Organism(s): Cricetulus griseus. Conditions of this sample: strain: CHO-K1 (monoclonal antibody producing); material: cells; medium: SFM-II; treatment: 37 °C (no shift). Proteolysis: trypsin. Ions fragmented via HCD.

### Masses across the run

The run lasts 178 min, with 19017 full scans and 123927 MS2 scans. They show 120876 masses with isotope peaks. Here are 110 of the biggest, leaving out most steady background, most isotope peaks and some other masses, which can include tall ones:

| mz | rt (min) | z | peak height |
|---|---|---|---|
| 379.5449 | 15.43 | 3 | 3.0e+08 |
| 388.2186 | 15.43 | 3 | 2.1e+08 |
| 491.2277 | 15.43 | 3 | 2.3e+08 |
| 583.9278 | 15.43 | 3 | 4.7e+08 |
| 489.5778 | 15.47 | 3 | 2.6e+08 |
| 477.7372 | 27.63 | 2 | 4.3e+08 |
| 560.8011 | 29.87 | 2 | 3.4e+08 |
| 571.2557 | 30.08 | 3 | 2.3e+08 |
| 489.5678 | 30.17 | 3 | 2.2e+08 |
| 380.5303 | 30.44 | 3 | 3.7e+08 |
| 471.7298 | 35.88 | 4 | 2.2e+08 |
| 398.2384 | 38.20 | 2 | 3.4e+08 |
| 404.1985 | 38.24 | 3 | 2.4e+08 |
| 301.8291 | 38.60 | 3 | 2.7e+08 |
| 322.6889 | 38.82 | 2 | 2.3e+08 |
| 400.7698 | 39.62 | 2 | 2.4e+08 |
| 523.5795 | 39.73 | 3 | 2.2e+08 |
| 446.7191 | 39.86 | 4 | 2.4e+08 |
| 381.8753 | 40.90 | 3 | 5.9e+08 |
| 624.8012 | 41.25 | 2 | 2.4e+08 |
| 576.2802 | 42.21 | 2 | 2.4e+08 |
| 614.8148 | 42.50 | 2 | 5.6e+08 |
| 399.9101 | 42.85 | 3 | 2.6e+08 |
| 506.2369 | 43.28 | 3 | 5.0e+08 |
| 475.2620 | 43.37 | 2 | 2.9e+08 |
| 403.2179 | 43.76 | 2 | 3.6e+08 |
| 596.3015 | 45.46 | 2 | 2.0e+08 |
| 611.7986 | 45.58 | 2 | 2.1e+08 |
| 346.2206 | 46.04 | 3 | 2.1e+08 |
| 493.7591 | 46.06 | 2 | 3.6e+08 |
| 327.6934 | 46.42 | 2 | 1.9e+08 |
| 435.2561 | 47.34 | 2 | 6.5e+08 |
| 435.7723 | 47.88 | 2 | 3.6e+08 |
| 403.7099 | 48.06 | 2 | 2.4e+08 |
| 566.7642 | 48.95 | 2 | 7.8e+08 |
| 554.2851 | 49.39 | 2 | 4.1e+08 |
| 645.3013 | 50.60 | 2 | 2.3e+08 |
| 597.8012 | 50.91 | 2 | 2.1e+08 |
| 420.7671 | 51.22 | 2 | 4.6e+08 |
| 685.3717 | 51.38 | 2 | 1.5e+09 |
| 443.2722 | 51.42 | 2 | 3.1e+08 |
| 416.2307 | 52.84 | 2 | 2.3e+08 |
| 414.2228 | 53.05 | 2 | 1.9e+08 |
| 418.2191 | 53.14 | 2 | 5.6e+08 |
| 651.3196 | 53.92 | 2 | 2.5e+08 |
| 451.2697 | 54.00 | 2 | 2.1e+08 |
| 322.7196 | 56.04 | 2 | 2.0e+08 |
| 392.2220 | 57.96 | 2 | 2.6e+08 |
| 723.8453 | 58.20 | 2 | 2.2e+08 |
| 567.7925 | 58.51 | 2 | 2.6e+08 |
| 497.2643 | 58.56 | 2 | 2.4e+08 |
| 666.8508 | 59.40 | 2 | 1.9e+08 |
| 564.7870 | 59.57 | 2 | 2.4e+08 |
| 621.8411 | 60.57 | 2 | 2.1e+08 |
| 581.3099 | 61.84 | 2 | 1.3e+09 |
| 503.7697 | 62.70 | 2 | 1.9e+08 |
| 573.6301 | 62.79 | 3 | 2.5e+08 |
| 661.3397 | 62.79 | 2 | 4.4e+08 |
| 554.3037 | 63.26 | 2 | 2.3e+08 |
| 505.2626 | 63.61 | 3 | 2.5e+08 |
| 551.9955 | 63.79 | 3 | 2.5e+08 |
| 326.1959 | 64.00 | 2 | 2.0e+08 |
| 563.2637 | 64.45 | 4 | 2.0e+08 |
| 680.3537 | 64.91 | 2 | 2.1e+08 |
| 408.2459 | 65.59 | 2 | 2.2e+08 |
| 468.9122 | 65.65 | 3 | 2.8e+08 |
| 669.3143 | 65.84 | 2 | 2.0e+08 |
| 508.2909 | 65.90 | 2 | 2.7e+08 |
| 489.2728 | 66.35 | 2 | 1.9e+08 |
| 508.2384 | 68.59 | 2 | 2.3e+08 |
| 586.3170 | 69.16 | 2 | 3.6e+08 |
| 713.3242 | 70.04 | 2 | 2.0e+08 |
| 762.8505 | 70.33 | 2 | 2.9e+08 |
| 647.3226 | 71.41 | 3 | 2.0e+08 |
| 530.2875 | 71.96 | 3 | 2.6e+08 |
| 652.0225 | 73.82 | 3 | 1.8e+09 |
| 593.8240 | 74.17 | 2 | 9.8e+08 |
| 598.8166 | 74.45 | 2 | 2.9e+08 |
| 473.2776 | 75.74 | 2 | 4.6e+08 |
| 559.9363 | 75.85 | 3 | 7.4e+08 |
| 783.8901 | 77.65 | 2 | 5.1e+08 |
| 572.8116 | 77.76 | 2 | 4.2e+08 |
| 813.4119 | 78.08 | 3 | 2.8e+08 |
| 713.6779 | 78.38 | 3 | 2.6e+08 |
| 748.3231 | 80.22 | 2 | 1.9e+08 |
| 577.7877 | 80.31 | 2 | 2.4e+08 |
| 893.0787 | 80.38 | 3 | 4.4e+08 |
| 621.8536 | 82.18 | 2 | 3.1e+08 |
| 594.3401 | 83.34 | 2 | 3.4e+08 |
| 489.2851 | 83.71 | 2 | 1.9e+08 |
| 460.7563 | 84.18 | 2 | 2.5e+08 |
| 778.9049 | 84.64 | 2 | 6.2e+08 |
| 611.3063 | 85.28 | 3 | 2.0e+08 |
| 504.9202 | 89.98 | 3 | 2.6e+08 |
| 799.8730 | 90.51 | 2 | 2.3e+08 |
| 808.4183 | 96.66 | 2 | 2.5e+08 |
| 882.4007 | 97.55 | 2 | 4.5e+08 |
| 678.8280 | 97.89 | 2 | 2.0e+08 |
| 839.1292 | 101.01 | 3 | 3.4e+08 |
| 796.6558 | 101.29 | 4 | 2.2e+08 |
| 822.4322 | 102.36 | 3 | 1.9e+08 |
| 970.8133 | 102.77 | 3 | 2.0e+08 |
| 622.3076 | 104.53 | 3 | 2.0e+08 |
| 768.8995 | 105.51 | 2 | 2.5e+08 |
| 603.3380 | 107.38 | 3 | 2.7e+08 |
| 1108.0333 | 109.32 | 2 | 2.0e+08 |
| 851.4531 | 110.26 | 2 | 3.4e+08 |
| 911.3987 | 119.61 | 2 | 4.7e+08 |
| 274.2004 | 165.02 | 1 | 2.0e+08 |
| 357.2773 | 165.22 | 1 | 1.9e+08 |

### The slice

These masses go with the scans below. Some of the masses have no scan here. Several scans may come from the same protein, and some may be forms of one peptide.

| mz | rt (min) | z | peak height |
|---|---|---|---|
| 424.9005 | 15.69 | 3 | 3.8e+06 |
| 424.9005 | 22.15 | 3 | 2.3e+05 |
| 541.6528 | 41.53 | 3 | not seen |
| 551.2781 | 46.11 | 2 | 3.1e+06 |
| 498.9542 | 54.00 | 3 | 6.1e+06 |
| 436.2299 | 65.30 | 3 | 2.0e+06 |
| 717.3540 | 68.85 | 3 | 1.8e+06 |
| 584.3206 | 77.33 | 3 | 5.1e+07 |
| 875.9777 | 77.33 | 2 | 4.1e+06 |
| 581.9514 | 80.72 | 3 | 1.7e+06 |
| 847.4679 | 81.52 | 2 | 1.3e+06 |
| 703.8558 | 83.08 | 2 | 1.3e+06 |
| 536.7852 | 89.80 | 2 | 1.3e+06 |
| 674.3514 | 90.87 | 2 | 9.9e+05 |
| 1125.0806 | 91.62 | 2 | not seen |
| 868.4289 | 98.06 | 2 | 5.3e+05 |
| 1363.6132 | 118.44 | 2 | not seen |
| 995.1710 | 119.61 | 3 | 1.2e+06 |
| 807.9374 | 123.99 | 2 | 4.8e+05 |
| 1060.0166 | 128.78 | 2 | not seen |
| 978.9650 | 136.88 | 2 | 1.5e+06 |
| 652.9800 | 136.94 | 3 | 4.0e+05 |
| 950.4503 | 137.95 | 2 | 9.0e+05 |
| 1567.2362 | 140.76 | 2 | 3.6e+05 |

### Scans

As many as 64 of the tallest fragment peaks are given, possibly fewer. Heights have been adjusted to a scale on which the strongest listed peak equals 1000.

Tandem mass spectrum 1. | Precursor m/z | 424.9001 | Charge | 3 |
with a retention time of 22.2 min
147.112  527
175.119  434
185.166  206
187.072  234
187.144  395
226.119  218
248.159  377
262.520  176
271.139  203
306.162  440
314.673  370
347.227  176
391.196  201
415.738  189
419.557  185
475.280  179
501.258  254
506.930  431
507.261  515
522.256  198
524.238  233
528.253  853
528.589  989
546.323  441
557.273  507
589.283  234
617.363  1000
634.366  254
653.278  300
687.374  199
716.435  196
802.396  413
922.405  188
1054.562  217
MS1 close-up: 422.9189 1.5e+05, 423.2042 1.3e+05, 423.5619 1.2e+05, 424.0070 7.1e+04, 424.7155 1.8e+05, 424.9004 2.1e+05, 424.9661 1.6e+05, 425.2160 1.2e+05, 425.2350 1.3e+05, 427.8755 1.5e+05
Marked peaks:
147.112	y1
248.159	y2
347.227	y3
475.280	y4
546.323	y5
617.363	y6
716.435	y7
187.072	b2
557.273	b5
391.196	b8-NH3++
271.139	int AAQ
Candidate peptides:
1. ADKNQVAAQVTK: 0.99

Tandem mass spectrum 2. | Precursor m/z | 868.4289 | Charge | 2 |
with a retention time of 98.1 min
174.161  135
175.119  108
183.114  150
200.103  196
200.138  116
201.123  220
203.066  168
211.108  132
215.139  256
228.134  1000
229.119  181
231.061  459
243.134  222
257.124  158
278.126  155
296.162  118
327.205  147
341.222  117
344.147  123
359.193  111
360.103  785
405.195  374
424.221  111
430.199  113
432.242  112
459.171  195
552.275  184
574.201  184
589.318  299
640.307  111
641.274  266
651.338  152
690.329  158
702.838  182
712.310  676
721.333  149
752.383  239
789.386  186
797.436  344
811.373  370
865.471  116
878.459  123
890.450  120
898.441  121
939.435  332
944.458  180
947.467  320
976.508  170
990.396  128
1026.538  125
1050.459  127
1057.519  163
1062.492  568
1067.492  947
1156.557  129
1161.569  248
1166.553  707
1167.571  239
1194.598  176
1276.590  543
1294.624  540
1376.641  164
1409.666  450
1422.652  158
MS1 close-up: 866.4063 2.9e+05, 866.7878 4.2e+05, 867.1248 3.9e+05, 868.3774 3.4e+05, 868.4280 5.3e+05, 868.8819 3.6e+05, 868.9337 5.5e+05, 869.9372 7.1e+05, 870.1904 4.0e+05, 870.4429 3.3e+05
Marked peaks:
405.195	y3
589.318	y5
752.383	y6
865.471	y7
1194.598	y10
1409.666	y12
228.134	b2
327.205	b3
211.108	b2-NH3
200.138	a2
Candidate peptides:
1. LNVSQDDVLYALKEE: 0.90

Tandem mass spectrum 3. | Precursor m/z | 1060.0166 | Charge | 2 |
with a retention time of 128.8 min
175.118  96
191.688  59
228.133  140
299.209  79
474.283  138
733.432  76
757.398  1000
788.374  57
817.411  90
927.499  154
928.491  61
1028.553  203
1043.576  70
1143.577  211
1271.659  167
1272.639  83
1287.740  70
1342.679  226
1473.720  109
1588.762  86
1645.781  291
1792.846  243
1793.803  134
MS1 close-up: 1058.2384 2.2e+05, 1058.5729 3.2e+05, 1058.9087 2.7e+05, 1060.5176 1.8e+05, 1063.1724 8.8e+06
Marked peaks:
175.118	y1
474.283	y3
757.398	y6
927.499	y8
1028.553	y9
1143.577	y10
1271.659	y11
1342.679	y12
1473.720	y13
1588.762	y14
1792.846	y16
228.133	b3
1645.781	b17
Candidate peptides:
1. GIGVFGDMAQDTGIPADIWR: 0.99

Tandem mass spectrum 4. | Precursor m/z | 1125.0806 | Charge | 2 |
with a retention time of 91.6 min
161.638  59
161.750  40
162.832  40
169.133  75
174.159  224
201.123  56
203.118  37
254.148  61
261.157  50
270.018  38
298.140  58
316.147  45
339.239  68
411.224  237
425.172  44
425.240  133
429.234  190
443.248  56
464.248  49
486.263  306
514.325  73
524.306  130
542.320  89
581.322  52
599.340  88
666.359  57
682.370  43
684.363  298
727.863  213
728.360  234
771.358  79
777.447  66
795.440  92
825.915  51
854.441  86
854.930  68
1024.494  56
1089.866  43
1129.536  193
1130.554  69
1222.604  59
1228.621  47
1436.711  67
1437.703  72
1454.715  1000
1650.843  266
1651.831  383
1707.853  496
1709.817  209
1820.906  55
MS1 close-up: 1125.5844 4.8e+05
Marked peaks:
261.157	y2
486.263	y4
684.363	y6
1129.536	y10
1228.621	y11
1454.715	y13
727.863	y13++
1650.843	y15
825.915	y15++
1707.853	y16
854.441	y16++
1820.906	y17
429.234	b4
542.320	b5
599.340	b6
666.359	y6-H2O
1024.494	y9-H2O
1436.711	y13-H2O
1437.703	y13-NH3
411.224	b4-H2O
524.306	b5-H2O
581.322	b6-H2O
777.447	b8-H2O
201.123	a2
514.325	a5
254.148	int GPV
425.240	int VPEV
728.360	y13++ iso1
Candidate peptides:
1. LDVTLGPVPEVSETQPTPQNK: 0.90

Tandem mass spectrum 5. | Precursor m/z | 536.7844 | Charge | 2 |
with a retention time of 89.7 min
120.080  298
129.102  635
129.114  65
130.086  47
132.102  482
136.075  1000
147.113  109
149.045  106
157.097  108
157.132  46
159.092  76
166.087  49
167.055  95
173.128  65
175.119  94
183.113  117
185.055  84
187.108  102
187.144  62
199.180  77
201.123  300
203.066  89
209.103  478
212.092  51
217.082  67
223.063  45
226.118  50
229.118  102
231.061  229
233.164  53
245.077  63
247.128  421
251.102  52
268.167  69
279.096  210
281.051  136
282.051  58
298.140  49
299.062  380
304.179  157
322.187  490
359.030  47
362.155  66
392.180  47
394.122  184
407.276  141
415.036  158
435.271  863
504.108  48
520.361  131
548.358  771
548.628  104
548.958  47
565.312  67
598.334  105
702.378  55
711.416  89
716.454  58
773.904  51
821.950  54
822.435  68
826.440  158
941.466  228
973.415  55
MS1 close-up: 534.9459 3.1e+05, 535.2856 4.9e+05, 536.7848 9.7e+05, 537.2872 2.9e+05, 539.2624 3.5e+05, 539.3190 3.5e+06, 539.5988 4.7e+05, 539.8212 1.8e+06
Marked peaks:
132.102	y1
247.128	y2
362.155	y3
209.103	b2
322.187	b3
435.271	b4
548.358	b5
711.416	b6
826.440	b7
941.466	b8
229.118	y2-H2O
304.179	b3-H2O
407.276	a4
520.361	a5
203.066	int DD-CO
231.061	int DD
251.102	int YD-CO
279.096	int YD
392.180	int IYD
394.122	int YDD
136.075	Y immonium
Candidate peptides:
1. HALIIYDDL: 0.99

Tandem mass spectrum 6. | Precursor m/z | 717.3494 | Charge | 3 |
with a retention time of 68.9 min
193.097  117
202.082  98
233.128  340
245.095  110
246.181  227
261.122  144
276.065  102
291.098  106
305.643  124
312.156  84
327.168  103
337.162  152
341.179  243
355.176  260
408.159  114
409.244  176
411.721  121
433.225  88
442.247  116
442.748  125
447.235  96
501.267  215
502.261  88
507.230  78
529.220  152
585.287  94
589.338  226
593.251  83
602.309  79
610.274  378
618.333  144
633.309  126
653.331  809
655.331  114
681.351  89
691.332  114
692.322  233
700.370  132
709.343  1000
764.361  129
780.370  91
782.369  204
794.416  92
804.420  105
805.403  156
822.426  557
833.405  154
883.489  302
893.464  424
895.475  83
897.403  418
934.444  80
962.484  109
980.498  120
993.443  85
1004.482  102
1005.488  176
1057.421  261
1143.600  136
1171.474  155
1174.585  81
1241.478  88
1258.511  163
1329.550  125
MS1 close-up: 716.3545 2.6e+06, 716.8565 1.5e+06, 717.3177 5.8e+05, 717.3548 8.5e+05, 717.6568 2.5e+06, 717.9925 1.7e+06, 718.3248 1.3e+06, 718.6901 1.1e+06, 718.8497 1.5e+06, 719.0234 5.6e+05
Marked peaks:
337.162	b3
610.274	b5
305.643	b5++
709.343	b6
355.176	b6++
822.426	b7
411.721	b7++
893.464	b8
447.235	b8++
980.498	b9
433.225	b4-NH3
593.251	b5-NH3
691.332	b6-H2O
692.322	b6-NH3
804.420	b7-H2O
805.403	b7-NH3
962.484	b9-H2O
681.351	a6
341.179	int DKP
Candidate peptides:
1. QAHLC[+57.0215]VLASNC[+57.0215]DKPMYIK isolated at M+2: 0.60

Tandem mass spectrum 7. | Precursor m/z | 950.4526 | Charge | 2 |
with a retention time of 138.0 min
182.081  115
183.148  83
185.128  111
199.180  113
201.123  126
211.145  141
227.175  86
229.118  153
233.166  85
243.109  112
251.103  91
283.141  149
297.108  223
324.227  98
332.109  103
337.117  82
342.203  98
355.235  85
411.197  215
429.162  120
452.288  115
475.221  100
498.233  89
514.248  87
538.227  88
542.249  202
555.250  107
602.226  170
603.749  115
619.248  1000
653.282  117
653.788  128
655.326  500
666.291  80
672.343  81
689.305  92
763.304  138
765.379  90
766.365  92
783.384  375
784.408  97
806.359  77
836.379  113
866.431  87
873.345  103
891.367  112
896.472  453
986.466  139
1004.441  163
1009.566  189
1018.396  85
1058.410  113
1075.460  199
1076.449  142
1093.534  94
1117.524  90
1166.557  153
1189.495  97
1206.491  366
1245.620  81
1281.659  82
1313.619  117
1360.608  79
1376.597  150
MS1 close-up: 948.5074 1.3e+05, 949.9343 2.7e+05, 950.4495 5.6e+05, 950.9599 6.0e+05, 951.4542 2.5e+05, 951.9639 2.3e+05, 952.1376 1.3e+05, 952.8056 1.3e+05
Marked peaks:
337.117	y3
619.248	y6
763.304	y8
891.367	y9
1004.441	y10
1117.524	y11
332.109	b3
429.162	b4
542.249	b5
655.326	b6
783.384	b7
896.472	b8
1009.566	b9
1281.659	b12
602.226	y6-NH3
873.345	y9-H2O
765.379	b7-H2O
766.365	b7-NH3
514.248	a5
183.148	int PL-CO
199.180	int LL-CO
211.145	int PL
227.175	int LL
243.109	int NQ
283.141	int PAN
324.227	int PLL
355.235	int LLQ
411.197	int PANQ
452.288	int PLLQ
498.233	int PANQS
Candidate peptides:
1. TDDPLLQLLQGSPANQSC: 0.99

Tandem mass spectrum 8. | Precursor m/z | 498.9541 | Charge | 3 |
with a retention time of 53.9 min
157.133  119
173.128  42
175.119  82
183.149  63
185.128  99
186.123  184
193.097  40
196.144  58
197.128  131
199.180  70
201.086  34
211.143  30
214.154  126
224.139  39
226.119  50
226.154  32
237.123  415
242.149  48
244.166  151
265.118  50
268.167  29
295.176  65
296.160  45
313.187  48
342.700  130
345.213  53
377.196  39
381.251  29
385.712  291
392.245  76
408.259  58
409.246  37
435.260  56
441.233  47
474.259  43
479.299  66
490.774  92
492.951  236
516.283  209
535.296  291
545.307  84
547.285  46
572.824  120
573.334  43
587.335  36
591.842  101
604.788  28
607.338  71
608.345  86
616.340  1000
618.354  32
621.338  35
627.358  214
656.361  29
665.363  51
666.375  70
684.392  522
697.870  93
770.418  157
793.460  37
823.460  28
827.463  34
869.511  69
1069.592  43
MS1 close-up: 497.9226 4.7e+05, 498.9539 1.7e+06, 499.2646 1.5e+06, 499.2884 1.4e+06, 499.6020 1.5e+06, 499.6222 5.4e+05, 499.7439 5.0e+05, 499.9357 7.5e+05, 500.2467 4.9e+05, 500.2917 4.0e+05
Marked peaks:
244.166	y2
345.213	y3
474.259	y4
587.335	y5
684.392	y6
342.700	y6++
869.511	y8
435.260	y8++
1069.592	y10
535.296	y10++
591.842	y11++
627.358	y12++
242.149	b2
313.187	b3
226.154	y2-H2O
666.375	y6-H2O
490.774	y9-H2O++
618.354	y12-H2O++
224.139	b2-H2O
295.176	b3-H2O
296.160	b3-NH3
408.259	b4-H2O
409.246	b4-NH3
479.299	b5-H2O
608.345	b6-H2O
665.363	b7-H2O
793.460	b8-H2O
214.154	a2
492.951	prec-H2O+++
157.133	int LA-CO
183.149	int PI-CO
185.128	int LA
186.123	int GK
201.086	int AE
211.143	int PI
441.233	int PIET
Candidate peptides:
1. QLALAEGKPIETPK: 0.99

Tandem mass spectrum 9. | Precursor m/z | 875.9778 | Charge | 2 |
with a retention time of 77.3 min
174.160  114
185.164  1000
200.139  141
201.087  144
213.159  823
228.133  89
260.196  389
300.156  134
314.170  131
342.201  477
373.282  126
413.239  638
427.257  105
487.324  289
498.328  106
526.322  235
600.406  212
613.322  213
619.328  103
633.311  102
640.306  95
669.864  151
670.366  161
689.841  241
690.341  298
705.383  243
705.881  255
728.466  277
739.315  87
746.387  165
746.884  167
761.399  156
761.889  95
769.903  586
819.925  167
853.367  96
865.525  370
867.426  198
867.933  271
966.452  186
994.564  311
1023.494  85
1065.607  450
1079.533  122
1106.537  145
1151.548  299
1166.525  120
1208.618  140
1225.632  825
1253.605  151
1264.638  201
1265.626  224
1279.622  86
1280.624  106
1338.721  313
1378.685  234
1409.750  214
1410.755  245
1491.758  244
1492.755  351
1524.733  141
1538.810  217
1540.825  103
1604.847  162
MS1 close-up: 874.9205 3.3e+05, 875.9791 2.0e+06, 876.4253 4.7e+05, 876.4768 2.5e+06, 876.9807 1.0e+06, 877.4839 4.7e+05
Marked peaks:
260.196	y2
373.282	y3
487.324	y4
600.406	y5
728.466	y6
865.525	y7
994.564	y8
1065.607	y9
1225.632	y10
613.322	y10++
1338.721	y11
669.864	y11++
1409.750	y12
705.383	y12++
1538.810	y13
769.903	y13++
213.159	b2
342.201	b3
413.239	b4
526.322	b5
1023.494	b9
1151.548	b10
1264.638	b11
1378.685	b12
689.841	b12++
1491.758	b13
746.387	b13++
1604.847	b14
1208.618	y10-NH3
761.399	y13-NH3++
185.164	a2
498.328	a5
200.139	int IN-CO
201.087	int EA
228.133	int IN
300.156	int VEA
314.170	int EAL
670.366	y11++ iso1
690.341	b12++ iso1
705.881	y12++ iso1
746.884	b13++ iso1
1410.755	y12 iso1
1492.755	b13 iso1
Candidate peptides:
1. LVEALC[+57.0215]AEHQINLIK: 0.99

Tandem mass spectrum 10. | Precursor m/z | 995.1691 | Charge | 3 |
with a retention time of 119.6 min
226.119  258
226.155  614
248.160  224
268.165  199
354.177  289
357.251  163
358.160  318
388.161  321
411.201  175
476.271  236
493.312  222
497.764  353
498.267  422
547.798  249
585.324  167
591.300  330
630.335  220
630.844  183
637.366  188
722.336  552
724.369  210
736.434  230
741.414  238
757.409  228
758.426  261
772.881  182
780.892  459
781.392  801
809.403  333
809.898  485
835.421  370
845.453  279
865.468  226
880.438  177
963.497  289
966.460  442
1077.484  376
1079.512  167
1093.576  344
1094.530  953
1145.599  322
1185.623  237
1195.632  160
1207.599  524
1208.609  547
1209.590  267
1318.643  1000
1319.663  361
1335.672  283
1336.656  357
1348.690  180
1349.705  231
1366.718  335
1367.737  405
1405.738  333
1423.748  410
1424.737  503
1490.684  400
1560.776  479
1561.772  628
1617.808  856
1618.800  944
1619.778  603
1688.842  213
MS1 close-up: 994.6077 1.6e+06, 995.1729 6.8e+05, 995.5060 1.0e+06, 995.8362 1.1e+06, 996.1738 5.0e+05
Marked peaks:
248.160	y2
476.271	y4
591.300	y5
722.336	y6
835.421	y7
966.460	y8
1094.530	y9
1207.599	y10
1335.672	y11
1560.776	y13
780.892	y13++
1617.808	y14
809.403	y14++
1688.842	y15
637.366	b7
736.434	b8
865.468	b9
497.764	b10++
1093.576	b11
1366.718	b14
1423.748	b15
1077.484	y9-NH3
1318.643	y11-NH3
1348.690	b14-H2O
1349.705	b14-NH3
1405.738	b15-H2O
880.438	b18-NH3++
226.119	int PQ
226.155	int PK
268.165	int PAV
354.177	int PQQ
358.160	int VEE
411.201	int GPQQ
493.312	int PKPAV
498.267	int QQIQ
781.392	y13++ iso1
809.898	y14++ iso1
1208.609	y10 iso1
1561.772	y13 iso1
1618.800	y14 iso1
Candidate peptides:
1. GSPKPAVVEEVTTAGPQQIQMLMDEVTK: 0.99

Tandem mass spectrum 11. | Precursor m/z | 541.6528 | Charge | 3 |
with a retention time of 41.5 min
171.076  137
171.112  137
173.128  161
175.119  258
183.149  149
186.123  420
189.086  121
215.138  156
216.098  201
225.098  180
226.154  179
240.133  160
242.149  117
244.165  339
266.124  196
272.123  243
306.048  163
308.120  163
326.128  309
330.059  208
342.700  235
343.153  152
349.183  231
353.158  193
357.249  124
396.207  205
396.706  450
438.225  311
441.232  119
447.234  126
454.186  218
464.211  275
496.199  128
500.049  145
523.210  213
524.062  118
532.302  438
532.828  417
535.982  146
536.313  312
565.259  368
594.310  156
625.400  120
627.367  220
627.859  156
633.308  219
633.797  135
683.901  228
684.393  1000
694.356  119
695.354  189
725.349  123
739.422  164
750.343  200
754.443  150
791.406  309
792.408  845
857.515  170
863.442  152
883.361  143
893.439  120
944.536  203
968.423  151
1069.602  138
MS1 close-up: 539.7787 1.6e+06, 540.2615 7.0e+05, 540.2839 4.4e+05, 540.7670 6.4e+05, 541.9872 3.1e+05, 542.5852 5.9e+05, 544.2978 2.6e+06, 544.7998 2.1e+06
Against scan 8, this peptide measures about 128.10 Da heavier. Shared peaks include that scan's y2, y6, y6++, y10 and y12++.
Marked peaks:
244.165	y2
684.393	y6
342.700	y6++
1069.602	y10
627.367	y12++
683.901	y13++
625.400	b6
754.443	b7
226.154	y2-H2O
739.422	y14-NH3++
240.133	b2-NH3
535.982	prec-NH3+++
441.232	int PIET
Candidate peptides:
1. KQLALAEGKPIETPK: 0.99

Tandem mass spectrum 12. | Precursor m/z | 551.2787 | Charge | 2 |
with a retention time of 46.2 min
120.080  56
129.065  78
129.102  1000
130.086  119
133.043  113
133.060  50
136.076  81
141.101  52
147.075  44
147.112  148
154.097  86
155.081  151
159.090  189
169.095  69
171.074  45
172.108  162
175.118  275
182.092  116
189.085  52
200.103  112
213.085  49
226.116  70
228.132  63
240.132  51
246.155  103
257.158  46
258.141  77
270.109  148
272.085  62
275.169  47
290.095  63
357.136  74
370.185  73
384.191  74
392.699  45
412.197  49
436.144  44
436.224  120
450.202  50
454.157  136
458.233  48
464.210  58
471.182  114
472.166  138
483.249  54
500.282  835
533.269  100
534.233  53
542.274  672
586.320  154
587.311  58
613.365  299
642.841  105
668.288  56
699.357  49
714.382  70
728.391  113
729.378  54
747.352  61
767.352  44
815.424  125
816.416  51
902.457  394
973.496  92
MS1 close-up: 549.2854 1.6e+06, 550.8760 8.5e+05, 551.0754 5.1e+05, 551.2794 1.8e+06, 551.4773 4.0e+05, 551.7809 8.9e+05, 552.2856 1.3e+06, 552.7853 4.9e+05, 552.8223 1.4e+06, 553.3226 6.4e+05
Marked peaks:
175.118	y1
500.282	y4
613.365	y5
728.391	y6
815.424	y7
902.457	y8
973.496	y9
200.103	b2
182.092	b2-H2O
270.109	b3-NH3
357.136	b4-NH3
471.182	b5-H2O
472.166	b5-NH3
172.108	a2
542.274	prec-H2O++
272.085	int SSD-H2O
290.095	int SSD
Candidate peptides:
1. QASSDIPLDR: 0.99

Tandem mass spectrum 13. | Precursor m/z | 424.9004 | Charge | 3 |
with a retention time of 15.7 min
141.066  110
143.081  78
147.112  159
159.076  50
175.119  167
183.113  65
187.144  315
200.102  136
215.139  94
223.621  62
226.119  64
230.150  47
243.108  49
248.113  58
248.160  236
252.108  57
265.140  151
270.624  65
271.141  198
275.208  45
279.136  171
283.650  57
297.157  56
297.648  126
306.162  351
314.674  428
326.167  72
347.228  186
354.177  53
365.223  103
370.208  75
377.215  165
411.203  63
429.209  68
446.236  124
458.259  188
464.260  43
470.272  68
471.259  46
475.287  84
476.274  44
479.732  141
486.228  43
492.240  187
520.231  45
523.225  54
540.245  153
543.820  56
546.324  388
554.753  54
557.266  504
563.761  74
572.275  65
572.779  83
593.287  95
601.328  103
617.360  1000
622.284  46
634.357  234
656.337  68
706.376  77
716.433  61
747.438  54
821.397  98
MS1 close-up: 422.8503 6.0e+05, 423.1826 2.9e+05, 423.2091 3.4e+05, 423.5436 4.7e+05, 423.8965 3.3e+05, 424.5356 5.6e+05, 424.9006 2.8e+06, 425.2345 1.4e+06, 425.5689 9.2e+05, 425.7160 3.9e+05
Same precursor as scan 1, but 7 min earlier. Recurring here: scan 1's b5, y1, y2, y3, y4, y5, y6 and y7.
Marked peaks:
147.112	y1
248.160	y2
347.228	y3
475.287	y4
546.324	y5
617.360	y6
716.433	y7
543.820	y10++
601.328	y11++
429.209	b4
557.266	b5
279.136	b5++
656.337	b6
230.150	y2-H2O
458.259	y4-NH3
471.259	y9-NH3++
297.157	b3-H2O
540.245	b5-NH3
270.624	b5-NH3++
159.076	a2
143.081	int AA
200.102	int AQ
243.108	int NQ
271.141	int AAQ
370.208	int QVAA
470.272	int KNQV
486.228	int DKNQ
Candidate peptides:
1. ADKNQVAAQVTK: 0.99

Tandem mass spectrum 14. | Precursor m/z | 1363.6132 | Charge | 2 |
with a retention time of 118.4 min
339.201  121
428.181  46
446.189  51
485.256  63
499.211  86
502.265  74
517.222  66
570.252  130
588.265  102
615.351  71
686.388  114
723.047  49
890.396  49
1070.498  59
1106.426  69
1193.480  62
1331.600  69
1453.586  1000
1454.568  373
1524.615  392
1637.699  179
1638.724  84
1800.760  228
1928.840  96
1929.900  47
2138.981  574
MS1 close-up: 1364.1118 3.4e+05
Marked peaks:
485.256	y3
1106.426	y9
1193.480	y10
1453.586	y12
1524.615	y13
1637.699	y14
1800.760	y15
1928.840	y16
2138.981	y18
446.189	b5
517.222	b6
588.265	b7
428.181	b5-H2O
499.211	b6-H2O
570.252	b7-H2O
339.201	int PLQ
502.265	int PLQY
615.351	int PLQYL
686.388	int PLQYLA
Candidate peptides:
1. ATASDAAPLQYLAPYSGC[+57.0215]SMGEYFR: 0.90

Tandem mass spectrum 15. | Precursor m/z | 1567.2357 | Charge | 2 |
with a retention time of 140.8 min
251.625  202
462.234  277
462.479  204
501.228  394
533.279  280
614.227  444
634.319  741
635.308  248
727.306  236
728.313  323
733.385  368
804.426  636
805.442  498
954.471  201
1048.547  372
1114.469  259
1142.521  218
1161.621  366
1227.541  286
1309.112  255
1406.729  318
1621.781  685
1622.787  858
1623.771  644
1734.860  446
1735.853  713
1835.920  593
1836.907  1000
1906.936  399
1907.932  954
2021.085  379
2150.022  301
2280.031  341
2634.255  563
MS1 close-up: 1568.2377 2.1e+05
Marked peaks:
462.234	y3
533.279	y4
634.319	y5
733.385	y6
804.426	y7
1048.547	y9
1161.621	y10
1621.781	y14
1734.860	y15
1835.920	y16
1906.936	y17
501.228	b5
1114.469	b10
1227.541	b11
614.227	int PEEEE
1622.787	y14 iso1
1735.853	y15 iso1
Candidate peptides:
1. AVSNEPEEEELATLSEEDILMAVTAWEK: 0.90

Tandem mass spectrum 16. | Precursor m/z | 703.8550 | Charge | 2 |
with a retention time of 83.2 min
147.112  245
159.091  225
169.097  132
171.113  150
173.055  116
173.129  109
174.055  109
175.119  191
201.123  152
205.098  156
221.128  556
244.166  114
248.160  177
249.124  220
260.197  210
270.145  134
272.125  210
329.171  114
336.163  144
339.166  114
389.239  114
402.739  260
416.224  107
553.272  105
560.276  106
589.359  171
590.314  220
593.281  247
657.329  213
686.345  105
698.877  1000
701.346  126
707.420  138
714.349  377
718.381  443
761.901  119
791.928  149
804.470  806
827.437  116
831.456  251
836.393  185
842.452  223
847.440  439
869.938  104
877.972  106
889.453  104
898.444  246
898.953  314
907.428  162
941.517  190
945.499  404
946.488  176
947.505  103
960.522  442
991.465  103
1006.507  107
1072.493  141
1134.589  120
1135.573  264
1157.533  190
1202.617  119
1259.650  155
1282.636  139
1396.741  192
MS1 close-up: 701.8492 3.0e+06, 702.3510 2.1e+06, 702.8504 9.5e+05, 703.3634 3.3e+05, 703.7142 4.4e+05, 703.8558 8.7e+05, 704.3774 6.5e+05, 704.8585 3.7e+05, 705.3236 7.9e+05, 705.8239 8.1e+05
Marked peaks:
147.112	y1
260.197	y2
389.239	y3
589.359	y5
847.440	y7
960.522	y8
1202.617	y11
1259.650	y12
205.098	b2
560.276	b6
Candidate peptides:
1. FGGGQLEESLELK: 0.90

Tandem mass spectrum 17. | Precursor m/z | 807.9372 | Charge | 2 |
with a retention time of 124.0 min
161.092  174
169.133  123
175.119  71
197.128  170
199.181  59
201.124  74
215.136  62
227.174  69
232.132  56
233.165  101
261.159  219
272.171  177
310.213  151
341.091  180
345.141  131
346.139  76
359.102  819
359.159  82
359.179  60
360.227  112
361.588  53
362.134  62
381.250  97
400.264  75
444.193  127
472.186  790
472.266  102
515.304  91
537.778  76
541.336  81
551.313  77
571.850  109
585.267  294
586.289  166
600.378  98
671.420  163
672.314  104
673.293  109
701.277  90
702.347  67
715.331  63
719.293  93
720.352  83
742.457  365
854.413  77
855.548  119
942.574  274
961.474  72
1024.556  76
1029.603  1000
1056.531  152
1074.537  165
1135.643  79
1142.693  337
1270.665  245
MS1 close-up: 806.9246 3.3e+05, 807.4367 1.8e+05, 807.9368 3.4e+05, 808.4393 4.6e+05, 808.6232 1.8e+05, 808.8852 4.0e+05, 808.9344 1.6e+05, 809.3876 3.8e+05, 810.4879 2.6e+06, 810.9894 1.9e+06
Marked peaks:
161.092	y2
232.132	y3
541.336	y6
261.159	b2
360.227	b3
720.352	b7
961.474	b10
1074.537	b11
1270.665	b13
702.347	b7-H2O
1056.531	b11-H2O
233.165	a2
Candidate peptides:
1. LFVSEGSPGSLPVLAAA: 0.99

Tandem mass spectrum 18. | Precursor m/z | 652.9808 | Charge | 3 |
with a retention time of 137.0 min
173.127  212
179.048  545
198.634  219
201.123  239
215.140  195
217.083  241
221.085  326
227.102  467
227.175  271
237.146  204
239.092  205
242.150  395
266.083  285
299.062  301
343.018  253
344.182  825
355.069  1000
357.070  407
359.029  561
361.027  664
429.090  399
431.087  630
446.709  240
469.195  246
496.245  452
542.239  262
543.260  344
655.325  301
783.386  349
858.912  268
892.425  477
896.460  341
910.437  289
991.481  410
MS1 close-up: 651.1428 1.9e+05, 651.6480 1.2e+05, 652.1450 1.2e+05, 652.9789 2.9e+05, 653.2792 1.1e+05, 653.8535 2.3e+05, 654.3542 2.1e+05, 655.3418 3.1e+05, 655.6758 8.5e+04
Compared with scan 7, this peptide measures about 57.03 Da heavier. Recurring here: scan 7's b5, b6, b7 and b8.
Marked peaks:
179.048	y1
266.083	y2
217.083	b2
542.239	b5
655.325	b6
783.386	b7
896.460	b8
Candidate peptides:
1. TDDPLLQLLQGSPANQSC[+57.0215]: 0.90

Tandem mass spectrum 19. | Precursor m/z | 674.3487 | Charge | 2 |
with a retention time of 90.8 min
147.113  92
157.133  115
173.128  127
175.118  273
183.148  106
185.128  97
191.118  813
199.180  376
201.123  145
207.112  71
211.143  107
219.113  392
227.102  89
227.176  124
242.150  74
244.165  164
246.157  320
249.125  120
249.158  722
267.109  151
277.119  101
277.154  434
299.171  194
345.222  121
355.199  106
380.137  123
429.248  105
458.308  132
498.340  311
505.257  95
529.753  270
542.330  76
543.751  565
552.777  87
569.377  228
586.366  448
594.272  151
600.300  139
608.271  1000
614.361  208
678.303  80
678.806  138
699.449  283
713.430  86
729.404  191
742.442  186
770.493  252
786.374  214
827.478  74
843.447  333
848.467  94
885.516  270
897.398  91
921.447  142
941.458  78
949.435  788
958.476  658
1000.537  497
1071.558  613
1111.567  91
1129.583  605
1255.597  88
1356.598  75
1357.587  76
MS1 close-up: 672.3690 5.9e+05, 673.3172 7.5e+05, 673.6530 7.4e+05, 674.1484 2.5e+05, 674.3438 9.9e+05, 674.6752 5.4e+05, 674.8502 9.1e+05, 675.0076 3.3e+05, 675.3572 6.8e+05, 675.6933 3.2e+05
Marked peaks:
175.118	y1
246.157	y2
345.222	y3
458.308	y4
586.366	y5
699.449	y6
770.493	y7
885.516	y8
1000.537	y9
1129.583	y10
219.113	b2
1111.567	y10-H2O
191.118	a2
Candidate peptides:
1. AFEDDAIQLVAR: 0.99
Likely also present: YLLDNC[+57.0215]APLLR (2+), giving b2 277.154, y4 498.340, y5 569.377, y6 729.404, y7 843.447, y8 958.476, y9 1071.558

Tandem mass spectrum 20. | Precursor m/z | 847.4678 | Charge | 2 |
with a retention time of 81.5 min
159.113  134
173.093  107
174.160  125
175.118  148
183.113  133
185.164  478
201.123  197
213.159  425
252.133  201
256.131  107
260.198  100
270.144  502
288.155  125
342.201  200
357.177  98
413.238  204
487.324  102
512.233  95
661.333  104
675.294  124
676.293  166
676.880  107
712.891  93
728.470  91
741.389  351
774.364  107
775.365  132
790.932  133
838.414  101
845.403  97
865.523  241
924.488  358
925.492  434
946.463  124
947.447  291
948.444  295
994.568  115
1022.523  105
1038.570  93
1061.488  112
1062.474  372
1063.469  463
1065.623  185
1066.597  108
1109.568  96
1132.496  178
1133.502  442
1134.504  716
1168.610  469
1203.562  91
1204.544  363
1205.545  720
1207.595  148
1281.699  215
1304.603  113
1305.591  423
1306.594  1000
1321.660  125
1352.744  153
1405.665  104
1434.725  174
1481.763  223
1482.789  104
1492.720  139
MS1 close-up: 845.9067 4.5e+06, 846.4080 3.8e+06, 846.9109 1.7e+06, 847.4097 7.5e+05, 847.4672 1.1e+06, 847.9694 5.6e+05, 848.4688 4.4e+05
Compared with scan 9, the neutral mass is about 57.02 Da lighter. The peaks in common include scan 9's b3, b4, y2, y4, y6, y7, y8 and y9. Shifted by that mass, divided by the ion's charge: scan 9's b11 to 1207.595, b12 to 1321.660, b12++ to 661.333, b13 to 1434.725, y10 to 1168.610.
Marked peaks:
260.198	y2
487.324	y4
728.470	y6
865.523	y7
994.568	y8
1065.623	y9
1168.610	y10
1281.699	y11
1352.744	y12
676.880	y12++
1481.763	y13
741.389	y13++
790.932	y14++
213.159	b2
342.201	b3
413.238	b4
1207.595	b11
1321.660	b12
661.333	b12++
1434.725	b13
948.444	b9-H2O
185.164	a2
Candidate peptides:
1. LVEALCAEHQINLIK: 0.99

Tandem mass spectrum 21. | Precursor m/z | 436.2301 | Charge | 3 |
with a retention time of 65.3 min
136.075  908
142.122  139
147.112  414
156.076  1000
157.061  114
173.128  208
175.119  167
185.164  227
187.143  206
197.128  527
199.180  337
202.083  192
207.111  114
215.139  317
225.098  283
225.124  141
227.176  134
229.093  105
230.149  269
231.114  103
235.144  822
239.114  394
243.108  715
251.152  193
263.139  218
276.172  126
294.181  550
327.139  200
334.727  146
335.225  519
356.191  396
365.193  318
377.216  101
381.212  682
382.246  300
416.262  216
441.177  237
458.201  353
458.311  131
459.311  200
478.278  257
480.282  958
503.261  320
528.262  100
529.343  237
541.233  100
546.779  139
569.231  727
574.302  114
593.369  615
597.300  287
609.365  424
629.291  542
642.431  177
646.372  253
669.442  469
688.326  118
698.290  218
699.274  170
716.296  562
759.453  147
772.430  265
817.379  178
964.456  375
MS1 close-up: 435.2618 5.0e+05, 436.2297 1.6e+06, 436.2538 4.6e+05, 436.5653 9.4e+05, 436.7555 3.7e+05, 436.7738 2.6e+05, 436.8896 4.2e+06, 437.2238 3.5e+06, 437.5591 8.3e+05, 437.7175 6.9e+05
Marked peaks:
156.076	y1
243.108	y2
356.191	y3
503.261	y4
574.302	y5
817.379	y7
964.456	y8
546.779	y9++
597.300	y10++
215.139	b2
225.098	y2-H2O
197.128	b2-H2O
187.143	a2
377.216	int TKF
Candidate peptides:
1. ITKFENAFLSH: 0.99

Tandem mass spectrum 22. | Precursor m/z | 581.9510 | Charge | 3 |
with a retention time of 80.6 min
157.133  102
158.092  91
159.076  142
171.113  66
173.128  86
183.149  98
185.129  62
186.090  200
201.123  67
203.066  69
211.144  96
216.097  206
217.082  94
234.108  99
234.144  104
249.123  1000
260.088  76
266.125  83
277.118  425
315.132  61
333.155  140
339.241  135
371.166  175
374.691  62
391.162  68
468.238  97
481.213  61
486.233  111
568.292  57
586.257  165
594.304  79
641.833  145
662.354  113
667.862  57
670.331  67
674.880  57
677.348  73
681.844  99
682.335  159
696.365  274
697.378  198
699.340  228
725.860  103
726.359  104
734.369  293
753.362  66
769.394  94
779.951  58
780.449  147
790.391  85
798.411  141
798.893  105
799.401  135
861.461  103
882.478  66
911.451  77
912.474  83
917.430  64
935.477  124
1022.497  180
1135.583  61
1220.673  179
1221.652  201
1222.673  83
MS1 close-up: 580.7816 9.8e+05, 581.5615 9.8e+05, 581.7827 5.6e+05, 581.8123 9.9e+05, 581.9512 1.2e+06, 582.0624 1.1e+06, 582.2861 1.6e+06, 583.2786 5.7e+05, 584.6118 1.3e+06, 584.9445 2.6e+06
Marked peaks:
234.108	y2
371.166	y3
186.090	y3++
586.257	y5
699.340	y6
798.411	y7
935.477	y8
468.238	y8++
1022.497	y9
1135.583	y10
568.292	y10++
641.833	y11++
677.348	y12++
734.369	y13++
798.893	y14++
277.118	b2
391.162	b3
216.097	y2-H2O
217.082	y2-NH3
481.213	y4-H2O
725.860	y13-NH3++
249.123	a2
173.128	int LS-CO
201.123	int LS
266.125	int QH
315.132	int ENA
333.155	int NAF
726.359	y13-NH3++ iso1
799.401	y14++ iso1
Candidate peptides:
1. FENAFLSHVISQHQS: 0.99

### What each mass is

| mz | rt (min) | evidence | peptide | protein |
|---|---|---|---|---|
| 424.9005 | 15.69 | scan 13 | ADKNQVAAQVTK | Mars1 |
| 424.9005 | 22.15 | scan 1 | ADKNQVAAQVTK | Mars1 |
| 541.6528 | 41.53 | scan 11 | KQLALAEGKPIETPK | Mars1 |
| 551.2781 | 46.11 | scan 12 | QASSDIPLDR | Mrpl58 |
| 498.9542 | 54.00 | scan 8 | QLALAEGKPIETPK | Mars1 |
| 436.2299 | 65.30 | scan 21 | ITKFENAFLSH | Atp5f1a |
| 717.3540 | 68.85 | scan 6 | QAHLC[+57.0215]VLASNC[+57.0215]DKPMYIK isolated at M+2 (uncertain) | a variant or close relative of Rps12, if the peptide is right |
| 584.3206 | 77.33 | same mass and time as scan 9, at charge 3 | LVEALC[+57.0215]AEHQINLIK | Rps12 |
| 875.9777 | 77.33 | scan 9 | LVEALC[+57.0215]AEHQINLIK | Rps12 |
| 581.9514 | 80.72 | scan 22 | FENAFLSHVISQHQS | Atp5f1a |
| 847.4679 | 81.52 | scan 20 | LVEALCAEHQINLIK | Rps12 |
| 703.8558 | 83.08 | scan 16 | FGGGQLEESLELK | Mars1 |
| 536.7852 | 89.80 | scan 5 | HALIIYDDL | Atp5f1a |
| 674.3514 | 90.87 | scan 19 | AFEDDAIQLVAR | ORC1 |
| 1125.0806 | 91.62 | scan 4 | LDVTLGPVPEVSETQPTPQNK | Ebna1bp2 |
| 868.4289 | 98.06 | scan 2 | LNVSQDDVLYALKEE | ORC1 |
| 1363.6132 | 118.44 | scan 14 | ATASDAAPLQYLAPYSGC[+57.0215]SMGEYFR | Atp5f1a |
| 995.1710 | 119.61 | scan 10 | GSPKPAVVEEVTTAGPQQIQMLMDEVTK | Mars1 |
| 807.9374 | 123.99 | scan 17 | LFVSEGSPGSLPVLAAA | Mars1 |
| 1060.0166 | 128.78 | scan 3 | GIGVFGDMAQDTGIPADIWR | Mars1 |
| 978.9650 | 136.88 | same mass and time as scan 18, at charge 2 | TDDPLLQLLQGSPANQSC[+57.0215] | Dcps |
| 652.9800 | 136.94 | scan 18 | TDDPLLQLLQGSPANQSC[+57.0215] | Dcps |
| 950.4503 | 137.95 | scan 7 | TDDPLLQLLQGSPANQSC | Dcps |
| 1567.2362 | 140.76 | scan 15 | AVSNEPEEEELATLSEEDILMAVTAWEK | Mars1 |

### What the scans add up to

- Scans 1, 3, 8, 10, 11, 13, 15, 16 and 17: 8 peptides of Methionine--tRNA ligase, cytoplasmic (Mars1, G3HW44). These scans cover residues 3-19, 215-242, 599-618, 817-829, 832-859, 872-883 and 889-903 of its 908 residues.
- Scans 2 and 19: 2 peptides of Origin recognition complex subunit 1 (ORC1, Q9JI69). These scans cover residues 688-699 and 836-850 of its 850 residues.
- Scans 5, 14, 21 and 22: 4 peptides of ATP synthase subunit alpha (Atp5f1a, A0A061ICE4). These scans cover residues 277-301, 306-314 and 504-521 of its 553 residues.